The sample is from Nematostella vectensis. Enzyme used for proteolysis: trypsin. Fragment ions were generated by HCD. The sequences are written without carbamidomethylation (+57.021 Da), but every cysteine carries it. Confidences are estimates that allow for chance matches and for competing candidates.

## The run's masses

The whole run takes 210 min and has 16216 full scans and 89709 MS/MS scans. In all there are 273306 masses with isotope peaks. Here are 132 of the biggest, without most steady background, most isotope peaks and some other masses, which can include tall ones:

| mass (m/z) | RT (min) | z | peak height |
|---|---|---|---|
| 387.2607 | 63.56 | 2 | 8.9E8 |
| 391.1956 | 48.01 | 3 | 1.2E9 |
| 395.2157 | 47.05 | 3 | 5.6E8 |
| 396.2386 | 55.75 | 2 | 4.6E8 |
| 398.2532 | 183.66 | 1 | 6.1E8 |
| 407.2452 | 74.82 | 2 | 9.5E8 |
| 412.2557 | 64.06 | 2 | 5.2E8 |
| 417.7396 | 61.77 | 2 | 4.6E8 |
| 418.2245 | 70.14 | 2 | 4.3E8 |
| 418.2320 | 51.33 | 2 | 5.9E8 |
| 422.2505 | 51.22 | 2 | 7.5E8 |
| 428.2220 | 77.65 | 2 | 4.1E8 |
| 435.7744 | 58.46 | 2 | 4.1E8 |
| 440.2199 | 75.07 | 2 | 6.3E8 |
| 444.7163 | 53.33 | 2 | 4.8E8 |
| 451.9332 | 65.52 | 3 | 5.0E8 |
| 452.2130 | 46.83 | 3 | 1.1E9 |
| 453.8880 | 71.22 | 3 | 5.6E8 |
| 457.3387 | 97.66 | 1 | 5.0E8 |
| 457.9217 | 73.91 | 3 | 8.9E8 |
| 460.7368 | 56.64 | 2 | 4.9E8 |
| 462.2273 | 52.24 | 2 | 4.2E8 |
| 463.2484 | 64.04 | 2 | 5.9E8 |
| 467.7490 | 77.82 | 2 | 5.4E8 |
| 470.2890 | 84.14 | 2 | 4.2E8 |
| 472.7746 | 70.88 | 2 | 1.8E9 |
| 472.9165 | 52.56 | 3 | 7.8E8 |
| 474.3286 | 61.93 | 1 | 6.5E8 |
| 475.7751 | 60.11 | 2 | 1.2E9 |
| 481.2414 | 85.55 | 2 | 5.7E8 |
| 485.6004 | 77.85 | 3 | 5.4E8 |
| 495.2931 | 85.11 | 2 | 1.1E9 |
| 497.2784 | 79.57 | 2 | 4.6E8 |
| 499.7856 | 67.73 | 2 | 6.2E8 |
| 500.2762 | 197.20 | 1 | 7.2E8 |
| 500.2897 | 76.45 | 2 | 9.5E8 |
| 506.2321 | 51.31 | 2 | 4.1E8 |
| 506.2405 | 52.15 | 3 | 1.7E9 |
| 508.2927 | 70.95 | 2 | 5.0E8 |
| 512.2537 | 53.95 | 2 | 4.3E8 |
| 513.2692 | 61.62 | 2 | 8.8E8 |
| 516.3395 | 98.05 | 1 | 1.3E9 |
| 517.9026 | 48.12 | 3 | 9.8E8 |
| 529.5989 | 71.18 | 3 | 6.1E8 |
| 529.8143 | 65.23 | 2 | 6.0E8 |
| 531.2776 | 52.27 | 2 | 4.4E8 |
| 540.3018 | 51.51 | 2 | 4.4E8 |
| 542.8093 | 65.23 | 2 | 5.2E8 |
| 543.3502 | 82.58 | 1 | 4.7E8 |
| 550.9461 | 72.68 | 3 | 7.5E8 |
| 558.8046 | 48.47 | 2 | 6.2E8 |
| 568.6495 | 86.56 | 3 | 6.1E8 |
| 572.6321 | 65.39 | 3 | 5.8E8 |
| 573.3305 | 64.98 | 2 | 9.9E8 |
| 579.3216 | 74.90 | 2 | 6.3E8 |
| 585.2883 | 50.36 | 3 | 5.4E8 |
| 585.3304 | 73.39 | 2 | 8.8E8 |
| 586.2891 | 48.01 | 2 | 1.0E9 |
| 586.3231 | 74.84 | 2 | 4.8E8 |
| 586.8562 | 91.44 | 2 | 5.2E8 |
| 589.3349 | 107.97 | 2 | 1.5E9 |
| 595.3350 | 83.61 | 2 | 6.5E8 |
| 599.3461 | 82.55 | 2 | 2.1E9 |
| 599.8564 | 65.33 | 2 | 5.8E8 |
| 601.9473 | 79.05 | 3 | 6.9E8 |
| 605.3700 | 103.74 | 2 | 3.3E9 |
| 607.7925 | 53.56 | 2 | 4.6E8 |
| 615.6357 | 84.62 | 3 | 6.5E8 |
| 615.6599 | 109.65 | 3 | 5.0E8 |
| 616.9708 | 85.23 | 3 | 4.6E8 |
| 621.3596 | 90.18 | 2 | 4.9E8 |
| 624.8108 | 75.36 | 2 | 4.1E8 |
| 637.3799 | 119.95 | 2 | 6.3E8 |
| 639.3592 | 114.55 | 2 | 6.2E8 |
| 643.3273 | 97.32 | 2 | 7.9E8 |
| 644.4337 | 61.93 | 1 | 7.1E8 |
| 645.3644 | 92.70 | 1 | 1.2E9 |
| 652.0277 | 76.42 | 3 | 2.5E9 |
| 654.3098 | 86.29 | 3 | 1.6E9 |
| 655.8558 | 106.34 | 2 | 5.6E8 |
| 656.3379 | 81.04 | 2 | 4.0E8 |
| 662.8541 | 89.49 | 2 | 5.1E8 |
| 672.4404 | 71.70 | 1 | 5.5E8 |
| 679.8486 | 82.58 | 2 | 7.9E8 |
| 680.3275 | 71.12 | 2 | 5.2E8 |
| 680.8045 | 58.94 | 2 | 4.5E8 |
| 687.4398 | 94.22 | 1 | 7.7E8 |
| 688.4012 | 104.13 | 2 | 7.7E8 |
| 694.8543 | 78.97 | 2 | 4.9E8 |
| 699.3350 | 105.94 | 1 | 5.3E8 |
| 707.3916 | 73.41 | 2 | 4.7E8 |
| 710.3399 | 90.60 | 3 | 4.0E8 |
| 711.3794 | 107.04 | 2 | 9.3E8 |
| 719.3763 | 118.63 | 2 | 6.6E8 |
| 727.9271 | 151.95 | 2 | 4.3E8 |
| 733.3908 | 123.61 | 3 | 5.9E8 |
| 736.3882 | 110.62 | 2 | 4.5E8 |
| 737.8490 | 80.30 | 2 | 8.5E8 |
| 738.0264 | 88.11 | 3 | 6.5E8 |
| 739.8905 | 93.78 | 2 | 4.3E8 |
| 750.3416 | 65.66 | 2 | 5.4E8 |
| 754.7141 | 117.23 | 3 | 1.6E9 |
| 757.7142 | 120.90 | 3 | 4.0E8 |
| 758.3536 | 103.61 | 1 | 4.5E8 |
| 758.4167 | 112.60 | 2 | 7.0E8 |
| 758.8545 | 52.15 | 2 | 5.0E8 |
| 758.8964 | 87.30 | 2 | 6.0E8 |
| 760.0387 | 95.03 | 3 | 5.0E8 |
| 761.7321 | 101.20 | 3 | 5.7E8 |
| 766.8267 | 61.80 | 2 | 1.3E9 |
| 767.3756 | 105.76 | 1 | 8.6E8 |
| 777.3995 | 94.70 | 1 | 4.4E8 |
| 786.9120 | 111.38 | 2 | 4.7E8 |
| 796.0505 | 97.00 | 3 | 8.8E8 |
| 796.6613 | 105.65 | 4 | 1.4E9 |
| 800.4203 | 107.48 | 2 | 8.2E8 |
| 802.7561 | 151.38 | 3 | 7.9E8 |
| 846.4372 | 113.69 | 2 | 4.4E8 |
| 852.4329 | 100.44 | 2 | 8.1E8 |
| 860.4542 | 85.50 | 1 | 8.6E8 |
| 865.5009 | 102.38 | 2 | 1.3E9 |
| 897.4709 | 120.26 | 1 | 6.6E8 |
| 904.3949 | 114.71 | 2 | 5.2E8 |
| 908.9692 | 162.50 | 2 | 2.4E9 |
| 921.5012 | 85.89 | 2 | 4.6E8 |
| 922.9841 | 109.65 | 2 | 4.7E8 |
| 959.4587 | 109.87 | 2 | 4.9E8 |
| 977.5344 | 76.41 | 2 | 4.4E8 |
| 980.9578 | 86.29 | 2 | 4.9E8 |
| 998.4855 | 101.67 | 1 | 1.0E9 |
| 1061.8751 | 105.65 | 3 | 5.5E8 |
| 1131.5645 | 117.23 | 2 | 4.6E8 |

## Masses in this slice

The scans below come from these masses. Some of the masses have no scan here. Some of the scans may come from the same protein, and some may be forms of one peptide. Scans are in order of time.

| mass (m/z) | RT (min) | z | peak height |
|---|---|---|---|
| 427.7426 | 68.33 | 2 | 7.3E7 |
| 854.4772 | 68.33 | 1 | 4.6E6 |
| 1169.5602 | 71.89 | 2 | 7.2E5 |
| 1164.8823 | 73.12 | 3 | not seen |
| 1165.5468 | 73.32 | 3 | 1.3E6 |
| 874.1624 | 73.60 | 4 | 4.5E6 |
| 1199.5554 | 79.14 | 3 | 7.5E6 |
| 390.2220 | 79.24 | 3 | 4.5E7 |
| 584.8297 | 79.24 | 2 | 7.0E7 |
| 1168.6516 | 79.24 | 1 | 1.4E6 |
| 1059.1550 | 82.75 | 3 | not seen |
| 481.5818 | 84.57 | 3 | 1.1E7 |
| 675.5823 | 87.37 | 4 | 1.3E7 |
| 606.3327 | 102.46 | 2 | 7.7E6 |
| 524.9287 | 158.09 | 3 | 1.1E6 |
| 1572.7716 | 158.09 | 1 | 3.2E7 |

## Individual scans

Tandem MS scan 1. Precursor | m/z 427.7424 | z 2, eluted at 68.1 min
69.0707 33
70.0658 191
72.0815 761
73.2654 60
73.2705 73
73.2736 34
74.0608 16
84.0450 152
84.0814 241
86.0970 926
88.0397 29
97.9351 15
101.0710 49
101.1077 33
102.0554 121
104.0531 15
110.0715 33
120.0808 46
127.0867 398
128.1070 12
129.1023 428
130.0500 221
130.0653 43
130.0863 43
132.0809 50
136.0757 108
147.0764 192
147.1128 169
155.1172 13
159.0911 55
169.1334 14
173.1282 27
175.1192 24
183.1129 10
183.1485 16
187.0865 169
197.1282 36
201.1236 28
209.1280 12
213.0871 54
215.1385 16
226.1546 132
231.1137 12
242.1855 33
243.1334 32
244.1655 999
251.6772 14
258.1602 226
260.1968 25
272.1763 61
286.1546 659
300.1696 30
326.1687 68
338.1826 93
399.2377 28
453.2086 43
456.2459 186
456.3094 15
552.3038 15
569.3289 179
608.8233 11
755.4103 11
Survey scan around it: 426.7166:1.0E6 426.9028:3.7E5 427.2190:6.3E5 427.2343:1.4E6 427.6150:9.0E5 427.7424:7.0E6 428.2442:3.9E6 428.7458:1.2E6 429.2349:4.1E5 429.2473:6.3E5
Rank 1: VWIPDPK - very likely, 95%
Protein: Uncharacterized protein (NEMVEDRAFT_v1g93924, A7RUG0)
Peaks accounted for:
147.1128 → y1+ +K
244.1655 → y2+ +P
456.2459 → y4+ +PD
569.3289 → y5+ +I
755.4103 → y6+ +W
286.1546 → b2+ +VW
399.2377 → b3+ +I
129.1023 → y1-H2O+
130.0863 → y1-NH3+
226.1546 → y2-H2O+
552.3038 → y5-NH3+
258.1602 → a2+
213.0871 → internal-PD
272.1763 → internal-WI-CO
300.1696 → internal-WI
326.1687 → internal-IPD
70.0658 → immonium P
72.0815 → immonium V
84.0814 → immonium K-NH3
86.0970 → immonium L/I
88.0397 → immonium D
101.1077 → immonium K
159.0911 → immonium W

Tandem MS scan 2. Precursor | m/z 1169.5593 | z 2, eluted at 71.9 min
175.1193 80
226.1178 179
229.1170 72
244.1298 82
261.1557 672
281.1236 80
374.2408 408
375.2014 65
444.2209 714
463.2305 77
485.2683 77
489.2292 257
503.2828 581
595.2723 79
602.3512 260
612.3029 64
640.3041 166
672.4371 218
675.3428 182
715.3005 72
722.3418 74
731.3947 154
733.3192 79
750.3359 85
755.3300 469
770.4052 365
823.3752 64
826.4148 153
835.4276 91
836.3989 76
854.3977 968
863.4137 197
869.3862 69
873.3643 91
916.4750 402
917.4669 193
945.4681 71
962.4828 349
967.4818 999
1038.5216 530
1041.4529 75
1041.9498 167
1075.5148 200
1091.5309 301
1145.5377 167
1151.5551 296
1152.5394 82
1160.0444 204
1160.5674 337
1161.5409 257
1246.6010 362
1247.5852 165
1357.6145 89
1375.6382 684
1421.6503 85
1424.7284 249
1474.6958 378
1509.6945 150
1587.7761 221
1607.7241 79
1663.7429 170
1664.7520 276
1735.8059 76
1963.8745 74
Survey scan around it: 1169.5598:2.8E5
Rank 1: STKGDNFLVETNDGQEVEINK selected as M+1 - near certain, 99%
Protein: Uncharacterized protein (NEMVEDRAFT_v1g93924, A7RUG0)
Peaks accounted for:
261.1557 → y2+ +NK
374.2408 → y3+ +I
503.2828 → y4+ +E
602.3512 → y5+ +V
731.3947 → y6+ +E
916.4750 → y8+ +GQ
1145.5377 → y10+ +ND
1246.6010 → y11+ +T
1375.6382 → y12+ +E
1474.6958 → y13+ +V
1587.7761 → y14+ +L
489.2292 → b5+
750.3359 → b7+ +NF
863.4137 → b8+ +L
962.4828 → b9+ +V
1091.5309 → b10+ +E
1421.6503 → b13+ +TND
1735.8059 → b16+ +GQE
1963.8745 → b18+ +VE
244.1298 → y2-NH3+
485.2683 → y4-H2O+
1357.6145 → y12-H2O+
733.3192 → b7-NH3+
945.4681 → b9-NH3+
722.3418 → a7+
835.4276 → a8+
1160.0444 → p-H2O++
1160.5674 → p-NH3++
229.1170 → internal-VE
375.2014 → internal-NFL

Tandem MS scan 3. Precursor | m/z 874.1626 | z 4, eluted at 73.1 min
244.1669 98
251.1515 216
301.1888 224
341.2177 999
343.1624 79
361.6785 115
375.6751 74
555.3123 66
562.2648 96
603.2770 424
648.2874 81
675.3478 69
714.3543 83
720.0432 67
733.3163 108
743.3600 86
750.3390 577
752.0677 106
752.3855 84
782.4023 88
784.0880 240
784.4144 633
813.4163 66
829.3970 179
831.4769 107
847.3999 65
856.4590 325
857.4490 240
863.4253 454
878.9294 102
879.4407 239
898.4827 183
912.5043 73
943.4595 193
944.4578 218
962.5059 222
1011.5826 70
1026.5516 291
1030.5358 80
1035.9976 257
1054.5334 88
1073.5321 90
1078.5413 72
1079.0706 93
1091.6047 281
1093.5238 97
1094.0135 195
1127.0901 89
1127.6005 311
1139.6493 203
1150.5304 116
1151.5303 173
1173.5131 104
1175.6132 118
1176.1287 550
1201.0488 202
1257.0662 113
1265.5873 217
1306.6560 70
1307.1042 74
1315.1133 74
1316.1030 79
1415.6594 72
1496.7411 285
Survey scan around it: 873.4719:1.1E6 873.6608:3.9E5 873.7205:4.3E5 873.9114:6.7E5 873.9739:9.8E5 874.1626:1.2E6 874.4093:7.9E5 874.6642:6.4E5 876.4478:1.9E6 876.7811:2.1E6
Rank 1: STKGDNFLVETNDGQEVEINKNDTEQMNPPK selected as M+2 - near certain, 99%
Protein: Uncharacterized protein (NEMVEDRAFT_v1g93924, A7RUG0)
Peaks accounted for:
244.1669 → y2+ +PK
341.2177 → y3+ +P
714.3543 → y6+ +QMN
944.4578 → y8+ +TE
1173.5131 → y10+ +ND
1415.6594 → y12+ +NK
829.3970 → y14++ +EI
878.9294 → y15++ +V
943.4595 → y16++ +E
1035.9976 → y18++ +GQ
1093.5238 → y19++ +D
1150.5304 → y20++ +N
1201.0488 → y21++ +T
1265.5873 → y22++ +E
1315.1133 → y23++ +V
603.2770 → b6+
750.3390 → b7+ +F
375.6751 → b7++
863.4253 → b8+ +L
962.5059 → b9+ +V
1257.0662 → y22-NH3++
733.3163 → b7-NH3+
1073.5321 → b10-H2O+
1151.5303 → b21-NH3++
1316.1030 → b24-H2O++

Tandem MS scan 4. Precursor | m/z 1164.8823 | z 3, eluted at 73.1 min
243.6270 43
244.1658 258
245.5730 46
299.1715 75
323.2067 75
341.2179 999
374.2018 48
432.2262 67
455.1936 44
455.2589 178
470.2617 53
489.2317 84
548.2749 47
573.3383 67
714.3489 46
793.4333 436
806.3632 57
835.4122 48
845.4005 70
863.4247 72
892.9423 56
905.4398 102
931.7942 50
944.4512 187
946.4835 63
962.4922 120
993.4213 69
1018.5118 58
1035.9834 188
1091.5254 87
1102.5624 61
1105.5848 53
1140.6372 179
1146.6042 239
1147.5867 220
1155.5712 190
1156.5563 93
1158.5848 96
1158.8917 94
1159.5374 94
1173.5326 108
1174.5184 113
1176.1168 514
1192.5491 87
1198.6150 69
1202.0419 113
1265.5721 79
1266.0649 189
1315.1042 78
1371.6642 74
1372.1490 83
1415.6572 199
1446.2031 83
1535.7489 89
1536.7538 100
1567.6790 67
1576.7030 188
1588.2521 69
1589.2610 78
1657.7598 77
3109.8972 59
Rank 1: STKGDNFLVETNDGQEVEINKNDTEQMNPPK selected as M+1 - near certain, 98%
Protein: Uncharacterized protein (NEMVEDRAFT_v1g93924, A7RUG0)
Peaks accounted for:
244.1658 → y2+ +PK
341.2179 → y3+ +P
455.2589 → y4+ +N
714.3489 → y6+ +QM
944.4512 → y8+ +TE
1173.5326 → y10+ +ND
1415.6572 → y12+ +NK
1657.7598 → y14+ +EI
1035.9834 → y18++
1265.5721 → y22++
1315.1042 → y23++ +V
1371.6642 → y24++ +L
1588.2521 → y28++
374.2018 → b4+
489.2317 → b5+ +D
863.4247 → b8+ +NFL
962.4922 → b9+ +V
1091.5254 → b10+ +E
323.2067 → y3-H2O+
1192.5491 → y21-NH3++
299.1715 → b3-H2O+
845.4005 → b8-H2O+
1266.0649 → b23-NH3++
1567.6790 → b28-NH3++
1158.8917 → p-NH3+++

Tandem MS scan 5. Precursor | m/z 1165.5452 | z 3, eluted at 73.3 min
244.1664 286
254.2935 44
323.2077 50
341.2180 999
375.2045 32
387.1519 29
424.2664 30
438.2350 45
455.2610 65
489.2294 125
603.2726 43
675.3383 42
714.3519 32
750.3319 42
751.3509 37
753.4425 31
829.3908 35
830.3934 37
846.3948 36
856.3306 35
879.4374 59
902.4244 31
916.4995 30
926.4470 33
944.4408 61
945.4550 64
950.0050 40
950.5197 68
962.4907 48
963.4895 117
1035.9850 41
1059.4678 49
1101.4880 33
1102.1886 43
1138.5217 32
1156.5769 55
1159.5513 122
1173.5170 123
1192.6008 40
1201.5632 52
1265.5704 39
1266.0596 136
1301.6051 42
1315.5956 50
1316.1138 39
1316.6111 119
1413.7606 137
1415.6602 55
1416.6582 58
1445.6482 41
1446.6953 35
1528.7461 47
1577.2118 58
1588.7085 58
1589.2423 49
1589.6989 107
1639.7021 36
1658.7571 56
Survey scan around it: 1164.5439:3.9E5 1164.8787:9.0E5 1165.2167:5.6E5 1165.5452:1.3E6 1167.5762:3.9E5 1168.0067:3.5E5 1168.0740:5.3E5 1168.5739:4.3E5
Rank 1: STKGDNFLVETN(deam)DGQEVEINKNDTEQMNPPK selected as M+2 - very likely, 85%
Protein: Uncharacterized protein (NEMVEDRAFT_v1g93924, A7RUG0)
Peaks accounted for:
244.1664 → y2+ +PK
341.2180 → y3+ +P
455.2610 → y4+ +N
714.3519 → y6+ +QM
944.4408 → y8+ +TE
1059.4678 → y9+ +D
1173.5170 → y10+ +N
1301.6051 → y11+ +K
1415.6602 → y12+ +N
1528.7461 → y13+ +I
829.3908 → y14++ +E
1035.9850 → y18++
1201.5632 → y21++ +TN(deam)D
1266.0596 → y22++ +E
1315.5956 → y23++ +V
1445.6482 → y25++ +FL
1588.7085 → y28++ +GDN
489.2294 → b5+
603.2726 → b6+ +N
750.3319 → b7+ +F
962.4907 → b9+ +LV
1192.6008 → b11+ +ET
323.2077 → y3-H2O+
438.2350 → y4-NH3+
926.4470 → y8-H2O+
846.3948 → b8-NH3+
945.4550 → b9-NH3+
1589.6989 → b15-H2O+
1316.6111 → b24-H2O++
375.2045 → internal-NFL
963.4895 → b9+ isotope
1416.6582 → y12+ isotope

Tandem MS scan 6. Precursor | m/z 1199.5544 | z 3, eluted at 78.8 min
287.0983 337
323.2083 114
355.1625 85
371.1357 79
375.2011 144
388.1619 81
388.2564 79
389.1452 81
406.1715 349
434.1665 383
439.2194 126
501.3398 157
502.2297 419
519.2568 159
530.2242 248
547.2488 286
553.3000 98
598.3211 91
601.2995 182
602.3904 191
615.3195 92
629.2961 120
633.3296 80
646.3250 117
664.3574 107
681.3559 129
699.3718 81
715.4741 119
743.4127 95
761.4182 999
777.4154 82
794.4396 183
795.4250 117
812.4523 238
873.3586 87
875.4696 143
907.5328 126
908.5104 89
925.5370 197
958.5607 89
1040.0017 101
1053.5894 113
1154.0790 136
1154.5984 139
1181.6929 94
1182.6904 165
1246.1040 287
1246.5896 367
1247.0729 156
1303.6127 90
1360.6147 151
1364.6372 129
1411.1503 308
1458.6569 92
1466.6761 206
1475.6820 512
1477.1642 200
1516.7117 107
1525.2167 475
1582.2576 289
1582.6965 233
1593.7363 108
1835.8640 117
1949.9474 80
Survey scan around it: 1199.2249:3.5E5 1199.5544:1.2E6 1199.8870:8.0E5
Rank 1: GDNFLVETNDGQEVEINKNDTEQMNPPKYEK selected as M+1 - near certain, 99%
Protein: Uncharacterized protein (NEMVEDRAFT_v1g93924, A7RUG0)
Peaks accounted for:
439.2194 → y3+ +YEK
664.3574 → y5+ +PK
761.4182 → y6+ +P
875.4696 → y7+ +N
1364.6372 → y11+
1593.7363 → y13+ +ND
1835.8640 → y15+ +NK
1246.1040 → y21++
1303.6127 → y22++ +D
1360.6147 → y23++ +N
1411.1503 → y24++ +T
1475.6820 → y25++ +E
1525.2167 → y26++ +V
287.0983 → b3+ +GDN
434.1665 → b4+ +F
547.2488 → b5+ +L
646.3250 → b6+ +V
1466.6761 → b26++
743.4127 → y6-H2O+
1246.5896 → y10-NH3+
1516.7117 → y26-NH3++
530.2242 → b5-NH3+
629.2961 → b6-NH3+
406.1715 → a4+
519.2568 → a5+
323.2083 → internal-PPK
375.2011 → internal-NFL
615.3195 → internal-PPKYE

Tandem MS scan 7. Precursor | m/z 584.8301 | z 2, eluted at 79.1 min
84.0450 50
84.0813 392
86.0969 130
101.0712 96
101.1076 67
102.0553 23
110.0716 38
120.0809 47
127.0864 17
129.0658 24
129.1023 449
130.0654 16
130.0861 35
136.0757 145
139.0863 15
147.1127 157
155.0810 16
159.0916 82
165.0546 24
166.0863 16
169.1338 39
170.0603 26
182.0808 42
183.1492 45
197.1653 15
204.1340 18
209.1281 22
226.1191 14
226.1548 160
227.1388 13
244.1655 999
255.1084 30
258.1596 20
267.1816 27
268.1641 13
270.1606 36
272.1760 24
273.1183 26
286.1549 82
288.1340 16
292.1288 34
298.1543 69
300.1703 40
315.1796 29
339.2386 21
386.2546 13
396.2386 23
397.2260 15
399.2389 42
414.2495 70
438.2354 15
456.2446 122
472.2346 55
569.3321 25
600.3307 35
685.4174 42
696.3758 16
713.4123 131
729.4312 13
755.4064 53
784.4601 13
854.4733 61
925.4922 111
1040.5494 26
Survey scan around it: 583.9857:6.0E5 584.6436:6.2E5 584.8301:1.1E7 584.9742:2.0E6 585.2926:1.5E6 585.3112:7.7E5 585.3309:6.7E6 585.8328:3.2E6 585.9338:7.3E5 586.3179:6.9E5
Relative to scan 1, the neutral mass is about 314.18 Da heavier. Shared peaks include scan 1's y1+, y2+, y4+, y5+ and y6+. Shifted by that mass: that scan's b2+ to 600.3307 (b4+ here), b3+ to 713.4123 (b5+ here).
Rank 1: KWVWIPDPK - near certain, 99%
Protein: Uncharacterized protein (NEMVEDRAFT_v1g93924, A7RUG0)
Peaks accounted for:
147.1127 → y1+ +K
244.1655 → y2+ +P
456.2446 → y4+ +PD
569.3321 → y5+ +I
755.4064 → y6+ +W
854.4733 → y7+ +V
1040.5494 → y8+ +W
315.1796 → b2+ +KW
414.2495 → b3+ +V
600.3307 → b4+ +W
713.4123 → b5+ +I
925.4922 → b7+ +PD
129.1023 → y1-H2O+
130.0861 → y1-NH3+
226.1548 → y2-H2O+
227.1388 → y2-NH3+
438.2354 → y4-H2O+
298.1543 → b2-NH3+
396.2386 → b3-H2O+
397.2260 → b3-NH3+
101.1076 → a1+
386.2546 → a3+
685.4174 → a5+
258.1596 → internal-WV-CO
272.1760 → internal-WI-CO
286.1549 → internal-WV
300.1703 → internal-WI
399.2389 → internal-VWI
472.2346 → internal-WVW
84.0813 → immonium K-NH3
86.0969 → immonium L/I
159.0916 → immonium W

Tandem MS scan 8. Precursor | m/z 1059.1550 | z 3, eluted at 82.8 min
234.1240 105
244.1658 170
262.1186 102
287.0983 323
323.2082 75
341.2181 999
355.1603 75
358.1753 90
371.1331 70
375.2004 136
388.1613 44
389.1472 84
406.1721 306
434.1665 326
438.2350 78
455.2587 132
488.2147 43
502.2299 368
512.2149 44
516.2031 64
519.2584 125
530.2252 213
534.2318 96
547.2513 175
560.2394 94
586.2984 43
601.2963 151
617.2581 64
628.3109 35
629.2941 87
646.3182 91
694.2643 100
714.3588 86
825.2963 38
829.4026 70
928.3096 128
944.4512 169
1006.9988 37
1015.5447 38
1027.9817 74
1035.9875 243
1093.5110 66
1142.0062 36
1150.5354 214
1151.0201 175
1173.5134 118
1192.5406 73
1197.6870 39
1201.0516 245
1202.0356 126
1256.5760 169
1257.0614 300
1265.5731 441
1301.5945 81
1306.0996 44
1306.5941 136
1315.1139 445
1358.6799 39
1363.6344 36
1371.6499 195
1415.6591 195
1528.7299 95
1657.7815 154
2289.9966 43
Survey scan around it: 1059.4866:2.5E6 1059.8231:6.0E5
Rank 1: GDNFLVETNDGQEVEINKNDTEQMNPPK - near certain, 99%
Protein: Uncharacterized protein (NEMVEDRAFT_v1g93924, A7RUG0)
Peaks accounted for:
244.1658 → y2+ +PK
341.2181 → y3+ +P
455.2587 → y4+ +N
586.2984 → y5+ +M
714.3588 → y6+ +Q
944.4512 → y8+ +TE
1173.5134 → y10+ +ND
1415.6591 → y12+ +NK
1528.7299 → y13+ +I
1657.7815 → y14+ +E
829.4026 → y14++
1035.9875 → y18++
1093.5110 → y19++ +D
1150.5354 → y20++ +N
1201.0516 → y21++ +T
1265.5731 → y22++ +E
1315.1139 → y23++ +V
1371.6499 → y24++ +L
287.0983 → b3+ +GDN
434.1665 → b4+ +F
547.2513 → b5+ +L
646.3182 → b6+ +V
323.2082 → y3-H2O+
438.2350 → y4-NH3+
1142.0062 → y20-NH3++
1192.5406 → y21-NH3++
1256.5760 → y22-H2O++
1257.0614 → y22-NH3++
1306.0996 → y23-H2O++
1306.5941 → y23-NH3++
530.2252 → b5-NH3+
628.3109 → b6-H2O+
629.2941 → b6-NH3+
406.1721 → a4+
519.2584 → a5+
234.1240 → internal-NF-CO
262.1186 → internal-NF
375.2004 → internal-NFL
389.1472 → internal-EQM

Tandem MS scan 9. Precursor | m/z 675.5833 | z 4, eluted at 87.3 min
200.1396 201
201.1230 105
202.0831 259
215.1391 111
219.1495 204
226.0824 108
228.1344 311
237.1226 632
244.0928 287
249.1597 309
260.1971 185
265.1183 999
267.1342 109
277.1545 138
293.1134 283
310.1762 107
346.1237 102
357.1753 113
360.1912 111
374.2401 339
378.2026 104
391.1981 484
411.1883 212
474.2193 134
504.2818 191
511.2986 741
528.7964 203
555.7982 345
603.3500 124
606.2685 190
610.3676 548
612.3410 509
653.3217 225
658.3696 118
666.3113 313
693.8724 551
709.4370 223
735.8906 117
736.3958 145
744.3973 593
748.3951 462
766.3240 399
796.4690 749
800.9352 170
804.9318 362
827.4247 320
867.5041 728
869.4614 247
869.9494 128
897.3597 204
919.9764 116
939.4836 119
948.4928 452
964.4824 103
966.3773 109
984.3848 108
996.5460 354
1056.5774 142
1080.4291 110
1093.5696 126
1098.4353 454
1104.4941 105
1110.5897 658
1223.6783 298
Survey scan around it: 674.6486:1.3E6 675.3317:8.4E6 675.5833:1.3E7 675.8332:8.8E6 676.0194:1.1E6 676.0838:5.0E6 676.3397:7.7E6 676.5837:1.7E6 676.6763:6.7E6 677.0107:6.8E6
Rank 1: YEKTEDMSNLTYLNEASVVHNLK selected as M+1 - near certain, 99%
Protein: Uncharacterized protein (NEMVEDRAFT_v1g93924, A7RUG0)
Peaks accounted for:
260.1971 → y2+ +LK
374.2401 → y3+ +N
511.2986 → y4+ +H
610.3676 → y5+ +V
709.4370 → y6+ +V
796.4690 → y7+ +S
867.5041 → y8+ +A
996.5460 → y9+ +E
1110.5897 → y10+ +N
555.7982 → y10++
1223.6783 → y11+ +L
612.3410 → y11++
693.8724 → y12++ +Y
744.3973 → y13++ +T
800.9352 → y14++ +L
293.1134 → b2+ +YE
766.3240 → b6+
897.3597 → b7+ +M
1098.4353 → b9+ +SN
606.2685 → b10++ +L
1093.5696 → y10-NH3+
1080.4291 → b9-H2O+
265.1183 → a2+
200.1396 → internal-NL-CO
202.0831 → internal-SN
215.1391 → internal-LT
226.0824 → internal-NE-H2O
228.1344 → internal-NL
244.0928 → internal-NE
249.1597 → internal-YL-CO
277.1545 → internal-YL
346.1237 → internal-TED
357.1753 → internal-LNE
360.1912 → internal-LTY-H2O
378.2026 → internal-LTY
391.1981 → internal-YLN
474.2193 → internal-KTED

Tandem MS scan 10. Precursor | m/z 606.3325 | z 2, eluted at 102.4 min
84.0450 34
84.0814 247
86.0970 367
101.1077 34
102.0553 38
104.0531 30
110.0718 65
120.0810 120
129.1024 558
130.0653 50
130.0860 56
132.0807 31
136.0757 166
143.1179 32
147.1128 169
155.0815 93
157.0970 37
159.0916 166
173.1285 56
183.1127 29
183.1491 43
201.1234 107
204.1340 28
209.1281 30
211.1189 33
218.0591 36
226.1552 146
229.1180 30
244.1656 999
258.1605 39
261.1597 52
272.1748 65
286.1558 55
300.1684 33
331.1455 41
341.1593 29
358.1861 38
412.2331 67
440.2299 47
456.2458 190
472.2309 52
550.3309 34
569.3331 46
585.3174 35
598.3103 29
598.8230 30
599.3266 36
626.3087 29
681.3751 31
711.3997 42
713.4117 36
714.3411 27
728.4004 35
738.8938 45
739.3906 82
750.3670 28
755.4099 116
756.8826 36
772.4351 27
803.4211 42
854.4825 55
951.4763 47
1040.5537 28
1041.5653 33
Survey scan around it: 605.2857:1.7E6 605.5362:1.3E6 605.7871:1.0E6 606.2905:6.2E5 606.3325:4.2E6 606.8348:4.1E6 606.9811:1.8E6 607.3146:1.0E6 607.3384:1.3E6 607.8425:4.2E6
Against scan 7, this peptide measures about 43.00 Da heavier. Shared peaks include scan 7's y1+, y2+, y4+, y5+, y6+, y7+ and y8+. Shifted by that mass: scan 7's b2+ to 358.1861.
Rank 1: (carb)-KWVWIPDPK - very likely, 90%
Protein: Uncharacterized protein (NEMVEDRAFT_v1g93924, A7RUG0)
Peaks accounted for:
147.1128 → y1+ +K
244.1656 → y2+ +P
456.2458 → y4+ +PD
569.3331 → y5+ +I
755.4099 → y6+ +W
854.4825 → y7+ +V
1040.5537 → y8+ +W
358.1861 → b2+ +(carb)-KW
129.1024 → y1-H2O+
130.0860 → y1-NH3+
226.1552 → y2-H2O+
341.1593 → b2-NH3+
440.2299 → b3-NH3+
626.3087 → b4-NH3+
739.3906 → b5-NH3+
951.4763 → b7-NH3+
258.1605 → internal-WV-CO
272.1748 → internal-WI-CO
286.1558 → internal-WV
300.1684 → internal-WI
472.2309 → internal-WVW
585.3174 → internal-WVWI
84.0814 → immonium K-NH3
86.0970 → immonium L/I
101.1077 → immonium K
159.0916 → immonium W
1041.5653 → y8+ isotope

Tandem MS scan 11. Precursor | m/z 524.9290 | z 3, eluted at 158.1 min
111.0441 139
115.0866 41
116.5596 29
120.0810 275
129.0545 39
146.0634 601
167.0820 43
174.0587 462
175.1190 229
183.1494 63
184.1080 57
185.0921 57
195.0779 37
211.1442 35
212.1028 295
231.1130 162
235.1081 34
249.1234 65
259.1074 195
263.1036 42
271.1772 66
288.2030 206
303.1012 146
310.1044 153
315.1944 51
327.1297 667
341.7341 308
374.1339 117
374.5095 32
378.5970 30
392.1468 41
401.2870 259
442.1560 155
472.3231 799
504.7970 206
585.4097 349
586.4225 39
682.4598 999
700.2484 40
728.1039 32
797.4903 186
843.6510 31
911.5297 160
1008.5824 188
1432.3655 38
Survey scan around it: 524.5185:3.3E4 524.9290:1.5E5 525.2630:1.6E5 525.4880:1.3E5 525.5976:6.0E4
Rank 1: (ac)-MEFDPNDPLAILR - near certain, 99%
Protein: Uncharacterized protein (NEMVEDRAFT_v1g93924, A7RUG0)
Peaks accounted for:
175.1190 → y1+ +R
288.2030 → y2+ +L
401.2870 → y3+ +I
472.3231 → y4+ +A
585.4097 → y5+ +L
682.4598 → y6+ +P
341.7341 → y6++
797.4903 → y7+ +D
911.5297 → y8+ +N
1008.5824 → y9+ +P
504.7970 → y9++
174.0587 → b1+ +(ac)-M
303.1012 → b2+ +E
271.1772 → y2-NH3+
146.0634 → a1+
183.1494 → internal-PL-CO
184.1080 → internal-PN-CO
211.1442 → internal-PL
212.1028 → internal-PN
235.1081 → internal-FD-CO
263.1036 → internal-FD
327.1297 → internal-DPN
374.1339 → internal-EFD-H2O
392.1468 → internal-EFD
442.1560 → internal-DPND
120.0810 → immonium F

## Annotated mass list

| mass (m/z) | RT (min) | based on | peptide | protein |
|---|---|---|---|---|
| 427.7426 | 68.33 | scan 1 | VWIPDPK | Uncharacterized protein (A7RUG0) |
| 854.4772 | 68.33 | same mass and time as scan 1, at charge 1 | VWIPDPK | Uncharacterized protein (A7RUG0) |
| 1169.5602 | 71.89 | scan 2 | STKGDNFLVETNDGQEVEINK selected as M+1 | Uncharacterized protein (A7RUG0) |
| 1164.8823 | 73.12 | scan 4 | STKGDNFLVETNDGQEVEINKNDTEQMNPPK selected as M+1 | Uncharacterized protein (A7RUG0) |
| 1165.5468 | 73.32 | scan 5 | STKGDNFLVETN(deam)DGQEVEINKNDTEQMNPPK selected as M+2 | Uncharacterized protein (A7RUG0) |
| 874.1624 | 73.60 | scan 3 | STKGDNFLVETNDGQEVEINKNDTEQMNPPK selected as M+2 | Uncharacterized protein (A7RUG0) |
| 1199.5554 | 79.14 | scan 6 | GDNFLVETNDGQEVEINKNDTEQMNPPKYEK selected as M+1 | Uncharacterized protein (A7RUG0) |
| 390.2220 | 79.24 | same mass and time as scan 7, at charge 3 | KWVWIPDPK | Uncharacterized protein (A7RUG0) |
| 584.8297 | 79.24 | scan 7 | KWVWIPDPK | Uncharacterized protein (A7RUG0) |
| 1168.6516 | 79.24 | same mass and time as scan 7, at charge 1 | KWVWIPDPK | Uncharacterized protein (A7RUG0) |
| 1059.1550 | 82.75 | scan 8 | GDNFLVETNDGQEVEINKNDTEQMNPPK | Uncharacterized protein (A7RUG0) |
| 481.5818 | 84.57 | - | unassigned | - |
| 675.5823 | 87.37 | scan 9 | YEKTEDMSNLTYLNEASVVHNLK selected as M+1 | Uncharacterized protein (A7RUG0) |
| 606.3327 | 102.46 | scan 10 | (carb)-KWVWIPDPK | Uncharacterized protein (A7RUG0) |
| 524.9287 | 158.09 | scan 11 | (ac)-MEFDPNDPLAILR | Uncharacterized protein (A7RUG0) |
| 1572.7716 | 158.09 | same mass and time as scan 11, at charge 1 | (ac)-MEFDPNDPLAILR | Uncharacterized protein (A7RUG0) |

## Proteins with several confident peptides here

- Scans 1, 2, 3, 4, 5, 6, 7, 8, 9, 10 and 11: 8 peptides of Uncharacterized protein (NEMVEDRAFT_v1g93924, A7RUG0). These scans cover residues 1-13, 30-38 and 48-101 of its 521 residues.